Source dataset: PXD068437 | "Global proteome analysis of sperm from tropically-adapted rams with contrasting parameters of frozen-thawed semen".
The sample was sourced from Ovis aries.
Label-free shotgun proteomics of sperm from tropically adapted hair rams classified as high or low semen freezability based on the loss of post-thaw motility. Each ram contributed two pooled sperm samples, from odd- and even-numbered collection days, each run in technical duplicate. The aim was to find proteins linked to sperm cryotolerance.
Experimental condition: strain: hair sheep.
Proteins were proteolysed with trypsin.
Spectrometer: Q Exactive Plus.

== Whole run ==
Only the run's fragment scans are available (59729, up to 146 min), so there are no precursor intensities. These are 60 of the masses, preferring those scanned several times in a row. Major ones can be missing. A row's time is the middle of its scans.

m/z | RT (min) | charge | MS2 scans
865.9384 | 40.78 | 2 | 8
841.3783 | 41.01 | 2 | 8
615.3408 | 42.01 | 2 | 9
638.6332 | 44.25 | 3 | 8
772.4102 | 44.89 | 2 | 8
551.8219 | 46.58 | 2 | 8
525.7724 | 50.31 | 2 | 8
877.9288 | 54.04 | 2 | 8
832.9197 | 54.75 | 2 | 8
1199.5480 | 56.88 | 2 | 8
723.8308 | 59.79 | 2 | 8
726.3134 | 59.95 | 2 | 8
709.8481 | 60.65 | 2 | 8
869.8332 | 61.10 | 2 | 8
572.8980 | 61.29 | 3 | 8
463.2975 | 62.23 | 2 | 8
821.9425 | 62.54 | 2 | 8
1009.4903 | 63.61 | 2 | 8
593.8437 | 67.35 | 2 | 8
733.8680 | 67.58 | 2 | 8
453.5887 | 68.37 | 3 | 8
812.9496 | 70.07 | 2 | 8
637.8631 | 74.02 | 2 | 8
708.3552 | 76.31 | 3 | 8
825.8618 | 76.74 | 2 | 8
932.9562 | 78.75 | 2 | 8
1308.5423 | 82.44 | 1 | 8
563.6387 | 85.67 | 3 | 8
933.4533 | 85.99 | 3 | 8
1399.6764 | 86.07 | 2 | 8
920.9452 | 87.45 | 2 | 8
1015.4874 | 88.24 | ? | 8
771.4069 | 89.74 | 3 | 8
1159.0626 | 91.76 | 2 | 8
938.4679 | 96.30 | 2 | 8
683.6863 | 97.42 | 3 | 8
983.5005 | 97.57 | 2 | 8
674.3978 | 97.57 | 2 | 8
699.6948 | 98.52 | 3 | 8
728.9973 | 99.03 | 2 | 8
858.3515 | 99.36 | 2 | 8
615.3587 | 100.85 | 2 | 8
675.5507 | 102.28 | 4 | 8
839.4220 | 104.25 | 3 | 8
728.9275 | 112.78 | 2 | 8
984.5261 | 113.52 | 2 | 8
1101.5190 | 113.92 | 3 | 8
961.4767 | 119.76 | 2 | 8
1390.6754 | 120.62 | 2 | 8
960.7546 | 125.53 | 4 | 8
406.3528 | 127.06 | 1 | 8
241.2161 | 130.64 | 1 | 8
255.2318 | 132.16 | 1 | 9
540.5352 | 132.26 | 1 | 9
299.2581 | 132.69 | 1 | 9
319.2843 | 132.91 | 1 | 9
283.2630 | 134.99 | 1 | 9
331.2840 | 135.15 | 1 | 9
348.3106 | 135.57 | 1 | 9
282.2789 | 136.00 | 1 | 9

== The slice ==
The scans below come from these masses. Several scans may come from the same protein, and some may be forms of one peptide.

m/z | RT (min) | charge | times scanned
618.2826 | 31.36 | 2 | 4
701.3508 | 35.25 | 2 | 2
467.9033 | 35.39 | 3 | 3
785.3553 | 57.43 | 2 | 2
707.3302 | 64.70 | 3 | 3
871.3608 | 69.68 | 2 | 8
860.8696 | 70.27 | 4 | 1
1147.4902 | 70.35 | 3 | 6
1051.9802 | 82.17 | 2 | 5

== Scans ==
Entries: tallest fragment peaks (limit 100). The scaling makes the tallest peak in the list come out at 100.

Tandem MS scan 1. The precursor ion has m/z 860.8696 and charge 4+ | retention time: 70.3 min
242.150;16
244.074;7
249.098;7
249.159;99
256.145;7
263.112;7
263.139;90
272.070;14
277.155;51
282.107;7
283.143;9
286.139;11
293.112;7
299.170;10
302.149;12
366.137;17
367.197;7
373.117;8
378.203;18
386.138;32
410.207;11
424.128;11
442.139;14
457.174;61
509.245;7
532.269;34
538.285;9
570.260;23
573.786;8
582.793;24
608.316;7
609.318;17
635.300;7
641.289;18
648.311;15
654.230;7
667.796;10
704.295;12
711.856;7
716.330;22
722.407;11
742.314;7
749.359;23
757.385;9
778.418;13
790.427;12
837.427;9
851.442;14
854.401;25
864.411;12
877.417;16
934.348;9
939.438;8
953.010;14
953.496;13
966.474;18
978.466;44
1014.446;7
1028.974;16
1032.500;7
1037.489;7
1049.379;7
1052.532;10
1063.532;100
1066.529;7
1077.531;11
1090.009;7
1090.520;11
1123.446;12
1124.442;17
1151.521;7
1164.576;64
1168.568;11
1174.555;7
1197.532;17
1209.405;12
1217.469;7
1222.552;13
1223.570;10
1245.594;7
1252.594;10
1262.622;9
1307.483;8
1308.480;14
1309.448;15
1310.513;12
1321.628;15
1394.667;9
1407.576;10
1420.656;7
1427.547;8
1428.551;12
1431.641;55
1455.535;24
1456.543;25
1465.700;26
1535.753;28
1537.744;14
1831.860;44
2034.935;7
Ions assigned: 509.245 (y4) | 608.316 (y5 +V) | 778.418 (y7 +GI) | 1037.489 (y10 +GSD) | 1197.532 (y11 +C[+57.0215]) | 667.796 (y12^2 +H) | 1431.641 (y13 +P) | 716.330 (y13^2) | 854.401 (y15^2 +YI)
Candidate peptides:
  EVEC[+57.0215]TTYSEIC[+57.0215]TMEYIPHC[+57.0215]GSDGIVYGNR (strong, 90%)
From: Kazal-like domain-containing protein (JEQ12_016936, A0A836A9A8)

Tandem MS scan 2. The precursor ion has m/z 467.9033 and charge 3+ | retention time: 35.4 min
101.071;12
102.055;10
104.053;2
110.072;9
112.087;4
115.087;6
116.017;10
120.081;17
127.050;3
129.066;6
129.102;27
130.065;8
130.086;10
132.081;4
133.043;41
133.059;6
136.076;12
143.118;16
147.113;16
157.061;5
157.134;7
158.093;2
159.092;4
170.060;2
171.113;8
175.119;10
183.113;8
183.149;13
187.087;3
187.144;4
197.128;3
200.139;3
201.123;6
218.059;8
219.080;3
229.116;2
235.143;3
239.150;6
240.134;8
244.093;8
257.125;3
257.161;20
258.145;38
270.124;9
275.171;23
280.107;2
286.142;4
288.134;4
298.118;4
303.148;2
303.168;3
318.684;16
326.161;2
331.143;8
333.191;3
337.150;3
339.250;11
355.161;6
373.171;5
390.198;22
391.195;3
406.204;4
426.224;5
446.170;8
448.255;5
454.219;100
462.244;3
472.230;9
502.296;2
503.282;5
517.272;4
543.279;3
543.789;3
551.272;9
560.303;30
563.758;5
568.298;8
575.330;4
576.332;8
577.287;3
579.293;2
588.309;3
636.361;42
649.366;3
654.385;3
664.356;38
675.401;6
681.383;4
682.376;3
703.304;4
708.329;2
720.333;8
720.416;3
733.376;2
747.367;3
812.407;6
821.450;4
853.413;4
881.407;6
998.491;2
Ions assigned: 147.113 (y1 +K) | 275.171 (y2 +Q) | 390.198 (y3 +D) | 503.282 (y4 +I) | 560.303 (y5 +G) | 720.333 (y6 +C[+57.0215]) | 543.789 (y9^2 +RPI) | 472.230 (b3 +EWR) | 129.102 (y1-H2O) | 130.086 (y1-NH3) | 257.161 (y2-H2O) | 258.145 (y2-NH3) | 373.171 (y3-NH3) | 187.087 (y3-NH3^2) | 543.279 (y5-NH3) | 703.304 (y6-NH3) | 298.118 (b2-H2O) | 454.219 (b3-H2O) | 551.272 (b4-H2O) | 664.356 (b5-H2O) | 881.407 (b7-H2O) | 102.055 (a1) | 288.134 (a2) | 331.143 (IC[+57.0215]G internal) | 446.170 (C[+57.0215]GID internal) | 101.071 (imm(Q)) | 112.087 (imm(R-NH3)) | 133.043 (imm(C(cam))) | 159.092 (imm(W))
Candidate peptides:
  EWRPIC[+57.0215]GIDQK (very strong, 99%)
From: Kazal-like domain-containing protein (JEQ12_016936, A0A836A9A8)

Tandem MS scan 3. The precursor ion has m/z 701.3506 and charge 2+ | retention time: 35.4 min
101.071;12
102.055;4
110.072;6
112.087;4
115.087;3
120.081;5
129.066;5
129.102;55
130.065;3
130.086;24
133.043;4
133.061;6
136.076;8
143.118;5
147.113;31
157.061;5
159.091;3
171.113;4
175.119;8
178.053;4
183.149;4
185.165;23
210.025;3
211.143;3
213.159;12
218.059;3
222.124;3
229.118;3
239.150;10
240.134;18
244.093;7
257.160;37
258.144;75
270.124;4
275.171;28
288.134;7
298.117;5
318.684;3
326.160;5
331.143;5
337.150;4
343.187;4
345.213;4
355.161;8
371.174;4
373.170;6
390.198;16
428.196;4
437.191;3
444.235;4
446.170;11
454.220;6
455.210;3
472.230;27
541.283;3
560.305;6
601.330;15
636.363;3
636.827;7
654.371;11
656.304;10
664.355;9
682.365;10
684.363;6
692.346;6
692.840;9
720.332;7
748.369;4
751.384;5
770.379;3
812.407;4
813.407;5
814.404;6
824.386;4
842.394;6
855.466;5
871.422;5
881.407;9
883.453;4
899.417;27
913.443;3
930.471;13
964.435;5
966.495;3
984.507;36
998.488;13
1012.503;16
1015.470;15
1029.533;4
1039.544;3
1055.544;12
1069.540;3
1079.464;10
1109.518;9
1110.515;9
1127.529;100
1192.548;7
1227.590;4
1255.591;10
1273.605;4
Same neutral mass as scan 2, in a different charge state and at about the same time. Recurring here: that scan's b3, y1, y2, y3, y5 and y6.
Ions assigned: 147.113 (y1 +K) | 275.171 (y2 +Q) | 390.198 (y3 +D) | 560.305 (y5 +GI) | 720.332 (y6 +C[+57.0215]) | 930.471 (y8 +PI) | 636.827 (y10^2 +WR) | 472.230 (b3 +EWR) | 682.365 (b5 +PI) | 842.394 (b6 +C[+57.0215]) | 899.417 (b7 +G) | 1012.503 (b8 +I) | 1127.529 (b9 +D) | 1255.591 (b10 +Q) | 129.102 (y1-H2O) | 130.086 (y1-NH3) | 257.160 (y2-H2O) | 258.144 (y2-NH3) | 373.170 (y3-NH3) | 913.443 (y8-NH3) | 1069.540 (y9-NH3) | 298.117 (b2-H2O) | 454.220 (b3-H2O) | 664.355 (b5-H2O) | 824.386 (b6-H2O) | 881.407 (b7-H2O) | 1109.518 (b9-H2O) | 102.055 (a1) | 288.134 (a2) | 444.235 (a3) | 654.371 (a5) | 814.404 (a6) | 871.422 (a7) | 984.507 (a8) | 1227.590 (a10) | 692.346 (precursor-H2O^2) | 692.840 (precursor-NH3^2) | 143.118 (GI-CO internal) | 171.113 (GI internal) | 183.149 (PI-CO internal) | 211.143 (PI internal) | 218.059 (C[+57.0215]G internal) | 229.118 (ID internal) | 244.093 (DQ internal) | 331.143 (IC[+57.0215]G internal) | 343.187 (WR internal) | 371.174 (PIC[+57.0215] internal) | 428.196 (PIC[+57.0215]G internal) | 446.170 (C[+57.0215]GID internal) | 541.283 (PIC[+57.0215]GI internal) | 656.304 (PIC[+57.0215]GID internal) | 101.071 (imm(Q)) | 112.087 (imm(R-NH3)) | 133.043 (imm(C(cam))) | 159.091 (imm(W)) | 1110.515 (b9-H2O M+1)
Candidate peptides:
  EWRPIC[+57.0215]GIDQK (very strong, 99%)
From: Kazal-like domain-containing protein (JEQ12_016936, A0A836A9A8)

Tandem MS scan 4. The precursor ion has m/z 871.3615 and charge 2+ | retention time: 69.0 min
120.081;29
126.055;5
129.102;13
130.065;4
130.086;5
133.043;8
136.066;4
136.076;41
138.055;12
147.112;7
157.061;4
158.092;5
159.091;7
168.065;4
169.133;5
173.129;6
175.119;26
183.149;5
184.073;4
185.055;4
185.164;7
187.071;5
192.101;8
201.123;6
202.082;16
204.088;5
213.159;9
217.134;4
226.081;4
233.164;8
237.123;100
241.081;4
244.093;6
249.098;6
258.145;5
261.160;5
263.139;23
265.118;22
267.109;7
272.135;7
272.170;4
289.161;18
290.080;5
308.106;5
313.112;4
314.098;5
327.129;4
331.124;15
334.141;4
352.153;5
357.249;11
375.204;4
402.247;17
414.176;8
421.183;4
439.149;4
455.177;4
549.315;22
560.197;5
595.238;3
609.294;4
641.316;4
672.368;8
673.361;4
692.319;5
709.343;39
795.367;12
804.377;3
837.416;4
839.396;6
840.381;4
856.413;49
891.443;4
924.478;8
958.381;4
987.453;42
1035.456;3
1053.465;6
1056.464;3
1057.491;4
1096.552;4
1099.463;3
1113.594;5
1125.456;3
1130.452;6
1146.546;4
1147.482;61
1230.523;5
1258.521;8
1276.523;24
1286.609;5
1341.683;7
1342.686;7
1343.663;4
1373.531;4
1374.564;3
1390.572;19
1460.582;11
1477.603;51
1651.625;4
Ions assigned: 175.119 (y1 +R) | 289.161 (y2 +N) | 402.247 (y3 +L) | 549.315 (y4 +F) | 709.343 (y5 +C[+57.0215]) | 856.413 (y6 +F) | 987.453 (y7 +M) | 1147.482 (y8 +C[+57.0215]) | 1276.523 (y9 +E) | 1390.572 (y10 +N) | 1477.603 (y11 +S) | 265.118 (b2 +TY) | 352.153 (b3 +S) | 595.238 (b5 +NE) | 158.092 (y1-NH3) | 272.135 (y2-NH3) | 692.319 (y5-NH3) | 839.396 (y6-NH3) | 1130.452 (y8-NH3) | 1258.521 (y9-H2O) | 1373.531 (y10-NH3) | 1460.582 (y11-NH3) | 334.141 (b3-H2O) | 237.123 (a2) | 184.073 (SN-H2O internal) | 202.082 (SN internal) | 226.081 (NE-H2O internal) | 233.164 (FL-CO internal) | 244.093 (NE internal) | 261.160 (FL internal) | 290.080 (EC[+57.0215] internal) | 308.106 (FC[+57.0215] internal) | 313.112 (SNE-H2O internal) | 331.124 (SNE internal) | 375.204 (FLN internal) | 439.149 (C[+57.0215]MF internal) | 455.177 (FC[+57.0215]F internal) | 120.081 (imm(F)) | 133.043 (imm(C(cam))) | 136.076 (imm(Y))
Candidate peptides:
  TYSNEC[+57.0215]MFC[+57.0215]FLNR (very strong, 99%)
From: Kazal-like domain-containing protein (JEQ12_016936, A0A836A9A8)

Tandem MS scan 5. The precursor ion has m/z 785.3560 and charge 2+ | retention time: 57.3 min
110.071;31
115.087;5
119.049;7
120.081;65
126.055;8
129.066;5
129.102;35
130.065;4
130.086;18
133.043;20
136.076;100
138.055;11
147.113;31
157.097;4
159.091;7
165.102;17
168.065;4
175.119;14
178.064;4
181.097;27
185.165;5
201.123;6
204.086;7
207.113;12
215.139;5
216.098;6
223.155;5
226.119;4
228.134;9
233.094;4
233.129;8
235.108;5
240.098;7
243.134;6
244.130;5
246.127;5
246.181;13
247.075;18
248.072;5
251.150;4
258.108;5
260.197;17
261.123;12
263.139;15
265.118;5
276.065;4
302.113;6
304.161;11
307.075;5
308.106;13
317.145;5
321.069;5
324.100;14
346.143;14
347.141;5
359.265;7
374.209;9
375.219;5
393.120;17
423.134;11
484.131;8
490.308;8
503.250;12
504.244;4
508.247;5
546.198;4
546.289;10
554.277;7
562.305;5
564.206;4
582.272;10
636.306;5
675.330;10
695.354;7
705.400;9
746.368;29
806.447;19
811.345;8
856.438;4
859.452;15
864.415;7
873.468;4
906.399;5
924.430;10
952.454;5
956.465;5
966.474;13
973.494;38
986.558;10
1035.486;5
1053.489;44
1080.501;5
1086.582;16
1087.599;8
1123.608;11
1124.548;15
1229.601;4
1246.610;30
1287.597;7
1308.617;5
Ions assigned: 175.119 (y1 +R) | 304.161 (y2 +E) | 546.289 (y4 +LE) | 675.330 (y5 +E) | 746.368 (y6 +A) | 859.452 (y7 +L) | 973.494 (y8 +N) | 1086.582 (y9 +I) | 1246.610 (y10 +C[+57.0215]) | 324.100 (b2 +YC[+57.0215]) | 484.131 (b3 +C[+57.0215]) | 956.465 (y8-NH3) | 133.043 (imm(C(cam))) | 136.076 (imm(Y))
Candidate peptides:
  YC[+57.0215]C[+57.0215]INLAELEER (very strong, 99%)
From: Uncharacterized protein (LOC101109293, A0AC11E854)

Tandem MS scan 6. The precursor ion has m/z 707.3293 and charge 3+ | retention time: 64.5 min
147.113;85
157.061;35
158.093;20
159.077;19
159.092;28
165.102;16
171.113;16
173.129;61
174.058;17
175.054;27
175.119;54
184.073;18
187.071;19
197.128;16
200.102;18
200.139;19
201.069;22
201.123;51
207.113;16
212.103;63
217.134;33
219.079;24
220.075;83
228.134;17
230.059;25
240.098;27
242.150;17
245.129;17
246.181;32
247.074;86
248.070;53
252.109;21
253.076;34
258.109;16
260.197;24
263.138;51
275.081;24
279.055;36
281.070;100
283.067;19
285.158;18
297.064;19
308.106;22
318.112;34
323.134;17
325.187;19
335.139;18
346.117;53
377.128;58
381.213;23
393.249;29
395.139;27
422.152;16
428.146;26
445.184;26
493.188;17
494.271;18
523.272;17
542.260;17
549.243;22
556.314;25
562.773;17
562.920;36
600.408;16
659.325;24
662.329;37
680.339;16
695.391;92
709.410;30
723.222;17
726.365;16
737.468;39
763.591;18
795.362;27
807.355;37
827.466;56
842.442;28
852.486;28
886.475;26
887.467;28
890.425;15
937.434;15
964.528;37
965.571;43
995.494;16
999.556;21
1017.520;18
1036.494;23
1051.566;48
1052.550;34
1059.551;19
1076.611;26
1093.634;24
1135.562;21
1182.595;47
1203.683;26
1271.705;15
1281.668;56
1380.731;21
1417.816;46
Ions assigned: 147.113 (y1 +K) | 246.181 (y2 +V) | 393.249 (y3 +F) | 197.128 (y3^2) | 556.314 (y4 +Y) | 827.466 (y7 +GTL) | 964.528 (y8 +H) | 1051.566 (y9 +S) | 1182.595 (y10 +M) | 1281.668 (y11 +V) | 1380.731 (y12 +V) | 248.070 (b2 +C[+57.0215]S) | 395.139 (b3 +F) | 230.059 (b2-H2O) | 377.128 (b3-H2O) | 723.222 (b6-NH3) | 220.075 (a2) | 285.158 (NAV internal) | 346.117 (C[+57.0215]NA internal) | 422.152 (FC[+57.0215]N internal) | 445.184 (C[+57.0215]NAV internal) | 493.188 (FC[+57.0215]NA internal)
Candidate peptides:
  C[+57.0215]SFC[+57.0215]NAVVMSHGTLYFVK (very strong, 99%)
From: Kazal-like domain-containing protein (JEQ12_016936, A0A836A9A8)
Probable second peptide in the scan: MDAQQEPNIQLDHLNLLK, charge 3, m/z 707.36; its peaks: 247.074 (b2) | 260.197 (y2) | 318.112 (b3) | 600.408 (y5) | 737.468 (y6) | 1093.634 (y9) | 1417.816 (y12)

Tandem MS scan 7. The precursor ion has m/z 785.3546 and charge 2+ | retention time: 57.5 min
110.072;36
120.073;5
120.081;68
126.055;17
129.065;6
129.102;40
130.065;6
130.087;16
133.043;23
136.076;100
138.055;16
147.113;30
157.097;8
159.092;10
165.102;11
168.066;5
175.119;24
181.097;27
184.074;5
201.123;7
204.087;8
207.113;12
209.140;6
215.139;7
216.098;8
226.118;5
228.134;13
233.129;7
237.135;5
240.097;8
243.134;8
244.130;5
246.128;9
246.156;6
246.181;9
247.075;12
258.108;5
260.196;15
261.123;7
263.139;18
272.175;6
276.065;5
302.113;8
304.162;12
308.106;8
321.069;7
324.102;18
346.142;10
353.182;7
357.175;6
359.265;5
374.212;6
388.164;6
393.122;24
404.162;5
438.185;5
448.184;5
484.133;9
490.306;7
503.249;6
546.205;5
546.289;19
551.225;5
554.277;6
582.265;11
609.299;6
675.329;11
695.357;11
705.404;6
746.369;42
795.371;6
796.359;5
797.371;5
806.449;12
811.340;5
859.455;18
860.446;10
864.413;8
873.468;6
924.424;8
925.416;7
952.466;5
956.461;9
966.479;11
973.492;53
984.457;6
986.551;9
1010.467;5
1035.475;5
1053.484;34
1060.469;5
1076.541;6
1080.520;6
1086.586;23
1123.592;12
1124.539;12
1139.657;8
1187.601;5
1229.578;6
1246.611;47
Same precursor as scan 5 and at about the same time. Recurring here: scan 5's y2, y4, y5, y6, y7, y8, y9 and y10.
Ions assigned: 175.119 (y1 +R) | 304.162 (y2 +E) | 546.289 (y4 +LE) | 675.329 (y5 +E) | 746.369 (y6 +A) | 859.455 (y7 +L) | 973.492 (y8 +N) | 1086.586 (y9 +I) | 1246.611 (y10 +C[+57.0215]) | 324.102 (b2 +YC[+57.0215]) | 484.133 (b3 +C[+57.0215]) | 956.461 (y8-NH3) | 1229.578 (y10-NH3) | 388.164 (C[+57.0215]IN internal) | 133.043 (imm(C(cam))) | 136.076 (imm(Y))
Candidate peptides:
  YC[+57.0215]C[+57.0215]INLAELEER (very strong, 99%)
From: Uncharacterized protein (LOC101109293, A0AC11E854)

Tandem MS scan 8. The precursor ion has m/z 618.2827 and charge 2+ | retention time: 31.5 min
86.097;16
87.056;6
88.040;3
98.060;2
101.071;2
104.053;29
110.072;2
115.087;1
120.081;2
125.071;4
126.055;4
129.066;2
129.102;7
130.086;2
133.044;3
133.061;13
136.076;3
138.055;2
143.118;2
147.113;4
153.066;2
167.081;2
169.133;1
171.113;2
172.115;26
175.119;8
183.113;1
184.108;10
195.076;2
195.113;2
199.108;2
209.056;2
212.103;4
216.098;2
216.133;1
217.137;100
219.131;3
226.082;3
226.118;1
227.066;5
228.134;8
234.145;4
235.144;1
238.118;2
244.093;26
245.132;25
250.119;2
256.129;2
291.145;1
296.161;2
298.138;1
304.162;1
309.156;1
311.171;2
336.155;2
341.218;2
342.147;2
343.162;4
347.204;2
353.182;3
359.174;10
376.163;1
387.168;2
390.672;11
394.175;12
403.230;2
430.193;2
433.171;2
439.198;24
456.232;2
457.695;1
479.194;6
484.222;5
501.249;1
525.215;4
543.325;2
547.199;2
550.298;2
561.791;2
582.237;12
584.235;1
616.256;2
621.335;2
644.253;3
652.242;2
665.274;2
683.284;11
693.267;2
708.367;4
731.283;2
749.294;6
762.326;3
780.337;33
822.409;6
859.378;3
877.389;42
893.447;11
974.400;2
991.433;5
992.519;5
Ions assigned: 147.113 (y1 +K) | 234.145 (y2 +S) | 394.175 (y3 +C[+57.0215]) | 525.215 (y4 +M) | 582.237 (y5 +G) | 683.284 (y6 +T) | 342.147 (y6^2) | 780.337 (y7 +P) | 390.672 (y7^2) | 877.389 (y8 +P) | 439.198 (y8^2) | 991.433 (y9 +N) | 245.132 (b2 +MI) | 359.174 (b3 +N) | 456.232 (b4 +P) | 129.102 (y1-H2O) | 130.086 (y1-NH3) | 216.133 (y2-H2O) | 376.163 (y3-H2O) | 665.274 (y6-H2O) | 762.326 (y7-H2O) | 859.378 (y8-H2O) | 430.193 (y8-H2O^2) | 974.400 (y9-NH3) | 217.137 (a2) | 171.113 (PT-CO internal) | 184.108 (NP-CO internal) | 195.113 (PP internal) | 199.108 (PT internal) | 212.103 (NP internal) | 228.134 (IN internal) | 238.118 (PTG-H2O internal) | 256.129 (PTG internal) | 296.161 (PPT internal) | 309.156 (NPP internal) | 353.182 (PPTG internal) | 387.168 (PTGM internal) | 484.222 (PPTGM internal) | 547.199 (PTGMC[+57.0215] internal) | 644.253 (PPTGMC[+57.0215] internal) | 86.097 (imm(L/I)) | 87.056 (imm(N)) | 104.053 (imm(M)) | 133.044 (imm(C(cam)))
Candidate peptides:
  MINPPTGMC[+57.0215]SK (very strong, 99%)
From: Uncharacterized protein (LOC101109293, A0AC11E854)

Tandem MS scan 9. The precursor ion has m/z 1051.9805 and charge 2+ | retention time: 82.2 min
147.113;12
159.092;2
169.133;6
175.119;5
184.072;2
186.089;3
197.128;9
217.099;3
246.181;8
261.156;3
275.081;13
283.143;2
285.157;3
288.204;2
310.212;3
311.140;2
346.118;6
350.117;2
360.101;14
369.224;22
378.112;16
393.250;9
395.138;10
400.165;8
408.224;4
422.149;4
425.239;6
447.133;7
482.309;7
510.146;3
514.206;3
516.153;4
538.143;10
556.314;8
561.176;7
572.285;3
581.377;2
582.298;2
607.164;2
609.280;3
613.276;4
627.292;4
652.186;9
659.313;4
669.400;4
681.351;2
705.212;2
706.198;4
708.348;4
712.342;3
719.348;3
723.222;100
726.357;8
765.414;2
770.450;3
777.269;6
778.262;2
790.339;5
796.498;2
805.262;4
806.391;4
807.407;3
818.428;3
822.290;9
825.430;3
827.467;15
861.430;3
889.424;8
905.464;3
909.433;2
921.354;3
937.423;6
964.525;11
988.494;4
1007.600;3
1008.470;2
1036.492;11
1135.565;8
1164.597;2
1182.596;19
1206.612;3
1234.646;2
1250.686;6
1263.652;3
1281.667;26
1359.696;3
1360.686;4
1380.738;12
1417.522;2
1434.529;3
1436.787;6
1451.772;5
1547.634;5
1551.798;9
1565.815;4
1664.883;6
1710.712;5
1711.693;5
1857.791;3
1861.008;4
Against scan 6, the neutral mass is about 17.02 Da lighter. Recurring here: scan 6's y2, y3, y4, y7, y8, y10, y11 and y12. Moved by the same mass: scan 6's b3 to 378.112.
Ions assigned: 147.113 (y1 +K) | 246.181 (y2 +V) | 393.250 (y3 +F) | 556.314 (y4 +Y) | 669.400 (y5 +L) | 770.450 (y6 +T) | 827.467 (y7 +G) | 964.525 (y8 +H) | 1182.596 (y10 +MS) | 1281.667 (y11 +V) | 1380.738 (y12 +V) | 1451.772 (y13 +A) | 1565.815 (y14 +N) | 378.112 (b3 +C[+39.9949]SF) | 538.143 (b4 +C[+57.0215]) | 652.186 (b5 +N) | 723.222 (b6 +A) | 822.290 (b7 +V) | 921.354 (b8 +V) | 1547.634 (b14) | 1710.712 (b15 +Y) | 1857.791 (b16 +F) | 1164.597 (y10-H2O) | 1263.652 (y11-H2O) | 360.101 (b3-H2O) | 705.212 (b6-H2O) | 706.198 (b6-NH3) | 805.262 (b7-NH3) | 1417.522 (b13-NH3) | 350.117 (a3) | 510.146 (a4) | 186.089 (NA internal) | 275.081 (C[+57.0215]N internal) | 283.143 (YF-CO internal) | 285.157 (NAV internal) | 311.140 (YF internal) | 346.118 (C[+57.0215]NA internal) | 395.138 (SFC[+57.0215] internal) | 422.149 (FC[+57.0215]N internal)
Candidate peptides:
  C[+39.9949]SFC[+57.0215]NAVVMSHGTLYFVK (moderate, 70%)
From: Kazal-like domain-containing protein (JEQ12_016936, A0A836A9A8), if the peptide is right

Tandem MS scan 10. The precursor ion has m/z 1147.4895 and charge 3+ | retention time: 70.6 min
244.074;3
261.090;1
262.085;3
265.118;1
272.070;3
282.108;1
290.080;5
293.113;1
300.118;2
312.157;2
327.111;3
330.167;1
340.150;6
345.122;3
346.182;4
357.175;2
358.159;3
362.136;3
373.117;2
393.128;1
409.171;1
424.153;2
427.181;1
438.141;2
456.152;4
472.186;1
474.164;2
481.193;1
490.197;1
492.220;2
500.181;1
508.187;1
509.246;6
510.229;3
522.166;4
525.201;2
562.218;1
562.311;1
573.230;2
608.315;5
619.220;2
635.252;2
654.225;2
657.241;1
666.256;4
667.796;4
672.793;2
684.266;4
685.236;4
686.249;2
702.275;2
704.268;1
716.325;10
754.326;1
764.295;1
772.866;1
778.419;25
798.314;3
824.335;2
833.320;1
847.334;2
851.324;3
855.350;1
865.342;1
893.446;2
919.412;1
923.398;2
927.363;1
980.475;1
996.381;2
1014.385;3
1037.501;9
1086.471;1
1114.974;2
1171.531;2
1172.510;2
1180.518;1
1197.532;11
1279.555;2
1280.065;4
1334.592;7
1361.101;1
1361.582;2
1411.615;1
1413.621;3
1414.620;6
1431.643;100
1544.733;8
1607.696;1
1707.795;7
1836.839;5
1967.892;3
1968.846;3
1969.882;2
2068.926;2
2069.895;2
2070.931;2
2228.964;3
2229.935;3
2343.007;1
The same neutral mass as scan 1, at another charge and at about the same time. Recurring here: scan 1's y4, y5, y7, y10, y11, y12^2, y13 and y13^2.
Ions assigned: 346.182 (y3 +GNR) | 509.246 (y4 +Y) | 608.315 (y5 +V) | 778.419 (y7 +GI) | 893.446 (y8 +D) | 980.475 (y9 +S) | 1037.501 (y10 +G) | 1197.532 (y11 +C[+57.0215]) | 1334.592 (y12 +H) | 667.796 (y12^2) | 1431.643 (y13 +P) | 716.325 (y13^2) | 1544.733 (y14 +I) | 772.866 (y14^2) | 1707.795 (y15 +Y) | 1836.839 (y16 +E) | 1967.892 (y17 +M) | 2068.926 (y18 +T) | 2228.964 (y19 +C[+57.0215]) | 1114.974 (y19^2) | 1171.531 (y20^2 +I) | 1279.555 (y22^2 +SE) | 1361.101 (y23^2 +Y) | 1411.615 (y24^2 +T) | 358.159 (b3 +EVE) | 492.220 (y4-NH3) | 1180.518 (y11-NH3) | 1413.621 (y13-H2O) | 1414.620 (y13-NH3) | 340.150 (b3-H2O) | 500.181 (b4-H2O) | 702.275 (b6-H2O) | 865.342 (b7-H2O) | 330.167 (a3) | 244.074 (C[+57.0215]T-H2O internal) | 261.090 (ME internal) | 262.085 (C[+57.0215]T internal) | 265.118 (TY internal) | 272.070 (EC[+57.0215]-H2O internal) | 290.080 (EC[+57.0215] internal) | 293.113 (EY internal) | 362.136 (TME internal) | 393.128 (C[+57.0215]TM internal) | 424.153 (MEY internal) | 481.193 (TYSE internal) | 490.197 (VEC[+57.0215]T internal) | 522.166 (C[+57.0215]TME internal) | 525.201 (TMEY internal) | 654.225 (PHC[+57.0215]GSD internal) | 1280.065 (y22^2 M+1)
Candidate peptides:
  EVEC[+57.0215]TTYSEIC[+57.0215]TMEYIPHC[+57.0215]GSDGIVYGNR (very strong, 99%)
From: Kazal-like domain-containing protein (JEQ12_016936, A0A836A9A8)

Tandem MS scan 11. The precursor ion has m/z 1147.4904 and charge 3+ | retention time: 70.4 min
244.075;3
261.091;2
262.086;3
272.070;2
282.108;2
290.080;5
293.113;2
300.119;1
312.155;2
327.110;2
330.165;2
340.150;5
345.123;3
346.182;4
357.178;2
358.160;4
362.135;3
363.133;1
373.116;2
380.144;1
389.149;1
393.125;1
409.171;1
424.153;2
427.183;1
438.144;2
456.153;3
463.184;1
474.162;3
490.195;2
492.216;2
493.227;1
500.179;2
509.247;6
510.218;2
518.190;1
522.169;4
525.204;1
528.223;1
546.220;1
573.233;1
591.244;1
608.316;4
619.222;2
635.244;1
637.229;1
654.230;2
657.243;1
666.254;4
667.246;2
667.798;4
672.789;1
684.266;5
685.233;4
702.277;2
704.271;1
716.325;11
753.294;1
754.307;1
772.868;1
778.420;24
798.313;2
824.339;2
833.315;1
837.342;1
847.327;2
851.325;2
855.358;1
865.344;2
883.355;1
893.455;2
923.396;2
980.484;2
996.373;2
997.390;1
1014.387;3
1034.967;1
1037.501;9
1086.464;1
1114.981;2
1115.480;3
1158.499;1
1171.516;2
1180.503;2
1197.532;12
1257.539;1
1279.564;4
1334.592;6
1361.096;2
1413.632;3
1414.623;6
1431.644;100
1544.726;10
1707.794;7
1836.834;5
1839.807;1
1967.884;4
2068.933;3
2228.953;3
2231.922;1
The same neutral mass as scan 1, at another charge and at about the same time. The peaks in common include that scan's y4, y5, y7, y10, y11, y12^2, y13 and y13^2.
Ions assigned: 346.182 (y3 +GNR) | 509.247 (y4 +Y) | 608.316 (y5 +V) | 778.420 (y7 +GI) | 893.455 (y8 +D) | 980.484 (y9 +S) | 1037.501 (y10 +G) | 1197.532 (y11 +C[+57.0215]) | 1334.592 (y12 +H) | 667.798 (y12^2) | 1431.644 (y13 +P) | 716.325 (y13^2) | 1544.726 (y14 +I) | 772.868 (y14^2) | 1707.794 (y15 +Y) | 1836.834 (y16 +E) | 1967.884 (y17 +M) | 2068.933 (y18 +T) | 1034.967 (y18^2) | 2228.953 (y19 +C[+57.0215]) | 1114.981 (y19^2) | 1171.516 (y20^2 +I) | 1279.564 (y22^2 +SE) | 1361.096 (y23^2 +Y) | 358.160 (b3 +EVE) | 518.190 (b4 +C[+57.0215]) | 883.355 (b7 +TTY) | 492.216 (y4-NH3) | 1180.503 (y11-NH3) | 1413.632 (y13-H2O) | 1414.623 (y13-NH3) | 340.150 (b3-H2O) | 500.179 (b4-H2O) | 702.277 (b6-H2O) | 865.344 (b7-H2O) | 330.165 (a3) | 490.195 (a4) | 855.358 (a7) | 244.075 (C[+57.0215]T-H2O internal) | 261.091 (ME internal) | 262.086 (C[+57.0215]T internal) | 272.070 (EC[+57.0215]-H2O internal) | 290.080 (EC[+57.0215] internal) | 293.113 (EY internal) | 345.123 (C[+57.0215]TT-H2O internal) | 362.135 (TME internal) | 363.133 (C[+57.0215]TT internal) | 380.144 (YSE internal) | 389.149 (VEC[+57.0215] internal) | 393.125 (C[+57.0215]TM internal) | 424.153 (MEY internal) | 493.227 (YSEI internal) | 522.169 (C[+57.0215]TME internal) | 525.204 (TMEY internal) | 654.230 (PHC[+57.0215]GSD internal) | 1115.480 (y19^2 M+1)
Candidate peptides:
  EVEC[+57.0215]TTYSEIC[+57.0215]TMEYIPHC[+57.0215]GSDGIVYGNR (very strong, 99%)
From: Kazal-like domain-containing protein (JEQ12_016936, A0A836A9A8)

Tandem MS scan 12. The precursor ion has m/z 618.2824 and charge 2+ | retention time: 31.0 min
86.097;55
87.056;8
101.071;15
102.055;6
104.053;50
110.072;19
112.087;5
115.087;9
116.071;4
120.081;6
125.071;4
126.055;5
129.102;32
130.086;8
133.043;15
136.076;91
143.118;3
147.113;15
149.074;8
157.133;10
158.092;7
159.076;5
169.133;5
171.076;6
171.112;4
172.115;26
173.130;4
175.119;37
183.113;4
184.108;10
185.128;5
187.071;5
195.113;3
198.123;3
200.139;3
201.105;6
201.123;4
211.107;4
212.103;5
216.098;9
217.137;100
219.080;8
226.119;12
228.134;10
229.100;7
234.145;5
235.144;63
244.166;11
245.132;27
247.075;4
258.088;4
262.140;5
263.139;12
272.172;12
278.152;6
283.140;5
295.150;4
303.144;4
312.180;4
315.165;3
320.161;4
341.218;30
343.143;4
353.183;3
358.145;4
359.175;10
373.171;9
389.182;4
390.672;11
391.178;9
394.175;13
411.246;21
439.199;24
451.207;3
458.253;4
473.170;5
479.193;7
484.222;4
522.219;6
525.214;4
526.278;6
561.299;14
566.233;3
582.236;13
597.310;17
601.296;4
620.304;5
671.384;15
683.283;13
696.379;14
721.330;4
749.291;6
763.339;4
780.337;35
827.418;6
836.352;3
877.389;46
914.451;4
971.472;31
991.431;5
Same precursor as scan 8 and at about the same time. The peaks in common include that scan's y4, y5, y6, y7, y7^2, y8, y8^2 and y9.
Ions assigned: 147.113 (y1 +K) | 234.145 (y2 +S) | 394.175 (y3 +C[+57.0215]) | 525.214 (y4 +M) | 582.236 (y5 +G) | 683.283 (y6 +T) | 780.337 (y7 +P) | 390.672 (y7^2) | 877.389 (y8 +P) | 439.199 (y8^2) | 991.431 (y9 +N) | 245.132 (b2 +MI) | 359.175 (b3 +N) | 129.102 (y1-H2O) | 130.086 (y1-NH3) | 217.137 (a2) | 353.183 (PPTG internal) | 484.222 (PPTGM internal) | 86.097 (imm(L/I)) | 87.056 (imm(N)) | 104.053 (imm(M)) | 133.043 (imm(C(cam)))
Candidate peptides:
  MINPPTGMC[+57.0215]SK (very strong, 99%)
From: Uncharacterized protein (LOC101109293, A0AC11E854)
Probable second peptide in the scan: YVGSMVADVHR, charge 2, m/z 617.31; its peaks: 175.119 (y1) | 263.139 (b2) | 312.180 (y2) | 320.161 (b3) | 411.246 (y3) | 597.310 (y5) | 696.379 (y6) | 827.418 (y7) | 914.451 (y8) | 971.472 (y9)

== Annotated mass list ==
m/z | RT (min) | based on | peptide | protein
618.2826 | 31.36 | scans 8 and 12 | MINPPTGMC[+57.0215]SK | Uncharacterized protein (A0AC11E854)
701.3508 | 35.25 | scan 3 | EWRPIC[+57.0215]GIDQK | Kazal-like domain-containing protein (A0A836A9A8)
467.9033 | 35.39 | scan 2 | EWRPIC[+57.0215]GIDQK | Kazal-like domain-containing protein (A0A836A9A8)
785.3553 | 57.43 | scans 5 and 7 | YC[+57.0215]C[+57.0215]INLAELEER | Uncharacterized protein (A0AC11E854)
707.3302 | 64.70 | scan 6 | C[+57.0215]SFC[+57.0215]NAVVMSHGTLYFVK | Kazal-like domain-containing protein (A0A836A9A8)
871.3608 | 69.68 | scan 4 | TYSNEC[+57.0215]MFC[+57.0215]FLNR | Kazal-like domain-containing protein (A0A836A9A8)
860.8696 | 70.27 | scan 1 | EVEC[+57.0215]TTYSEIC[+57.0215]TMEYIPHC[+57.0215]GSDGIVYGNR | Kazal-like domain-containing protein (A0A836A9A8)
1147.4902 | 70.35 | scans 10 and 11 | EVEC[+57.0215]TTYSEIC[+57.0215]TMEYIPHC[+57.0215]GSDGIVYGNR | Kazal-like domain-containing protein (A0A836A9A8)
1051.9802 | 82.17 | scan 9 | C[+39.9949]SFC[+57.0215]NAVVMSHGTLYFVK (uncertain) | Kazal-like domain-containing protein (A0A836A9A8), if the peptide is right

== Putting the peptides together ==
- Scans 1, 2, 3, 4, 6, 10 and 11: 4 peptides of Kazal-like domain-containing protein (JEQ12_016936, A0A836A9A8). These scans cover residues 84-107 and 123-169 of its 177 residues. Scan 9 may belong here too.
- Scans 5, 7, 8 and 12: 2 peptides of Uncharacterized protein (LOC101109293, A0AC11E854). These scans cover residues 44-54 and 113-124 of its 160 residues.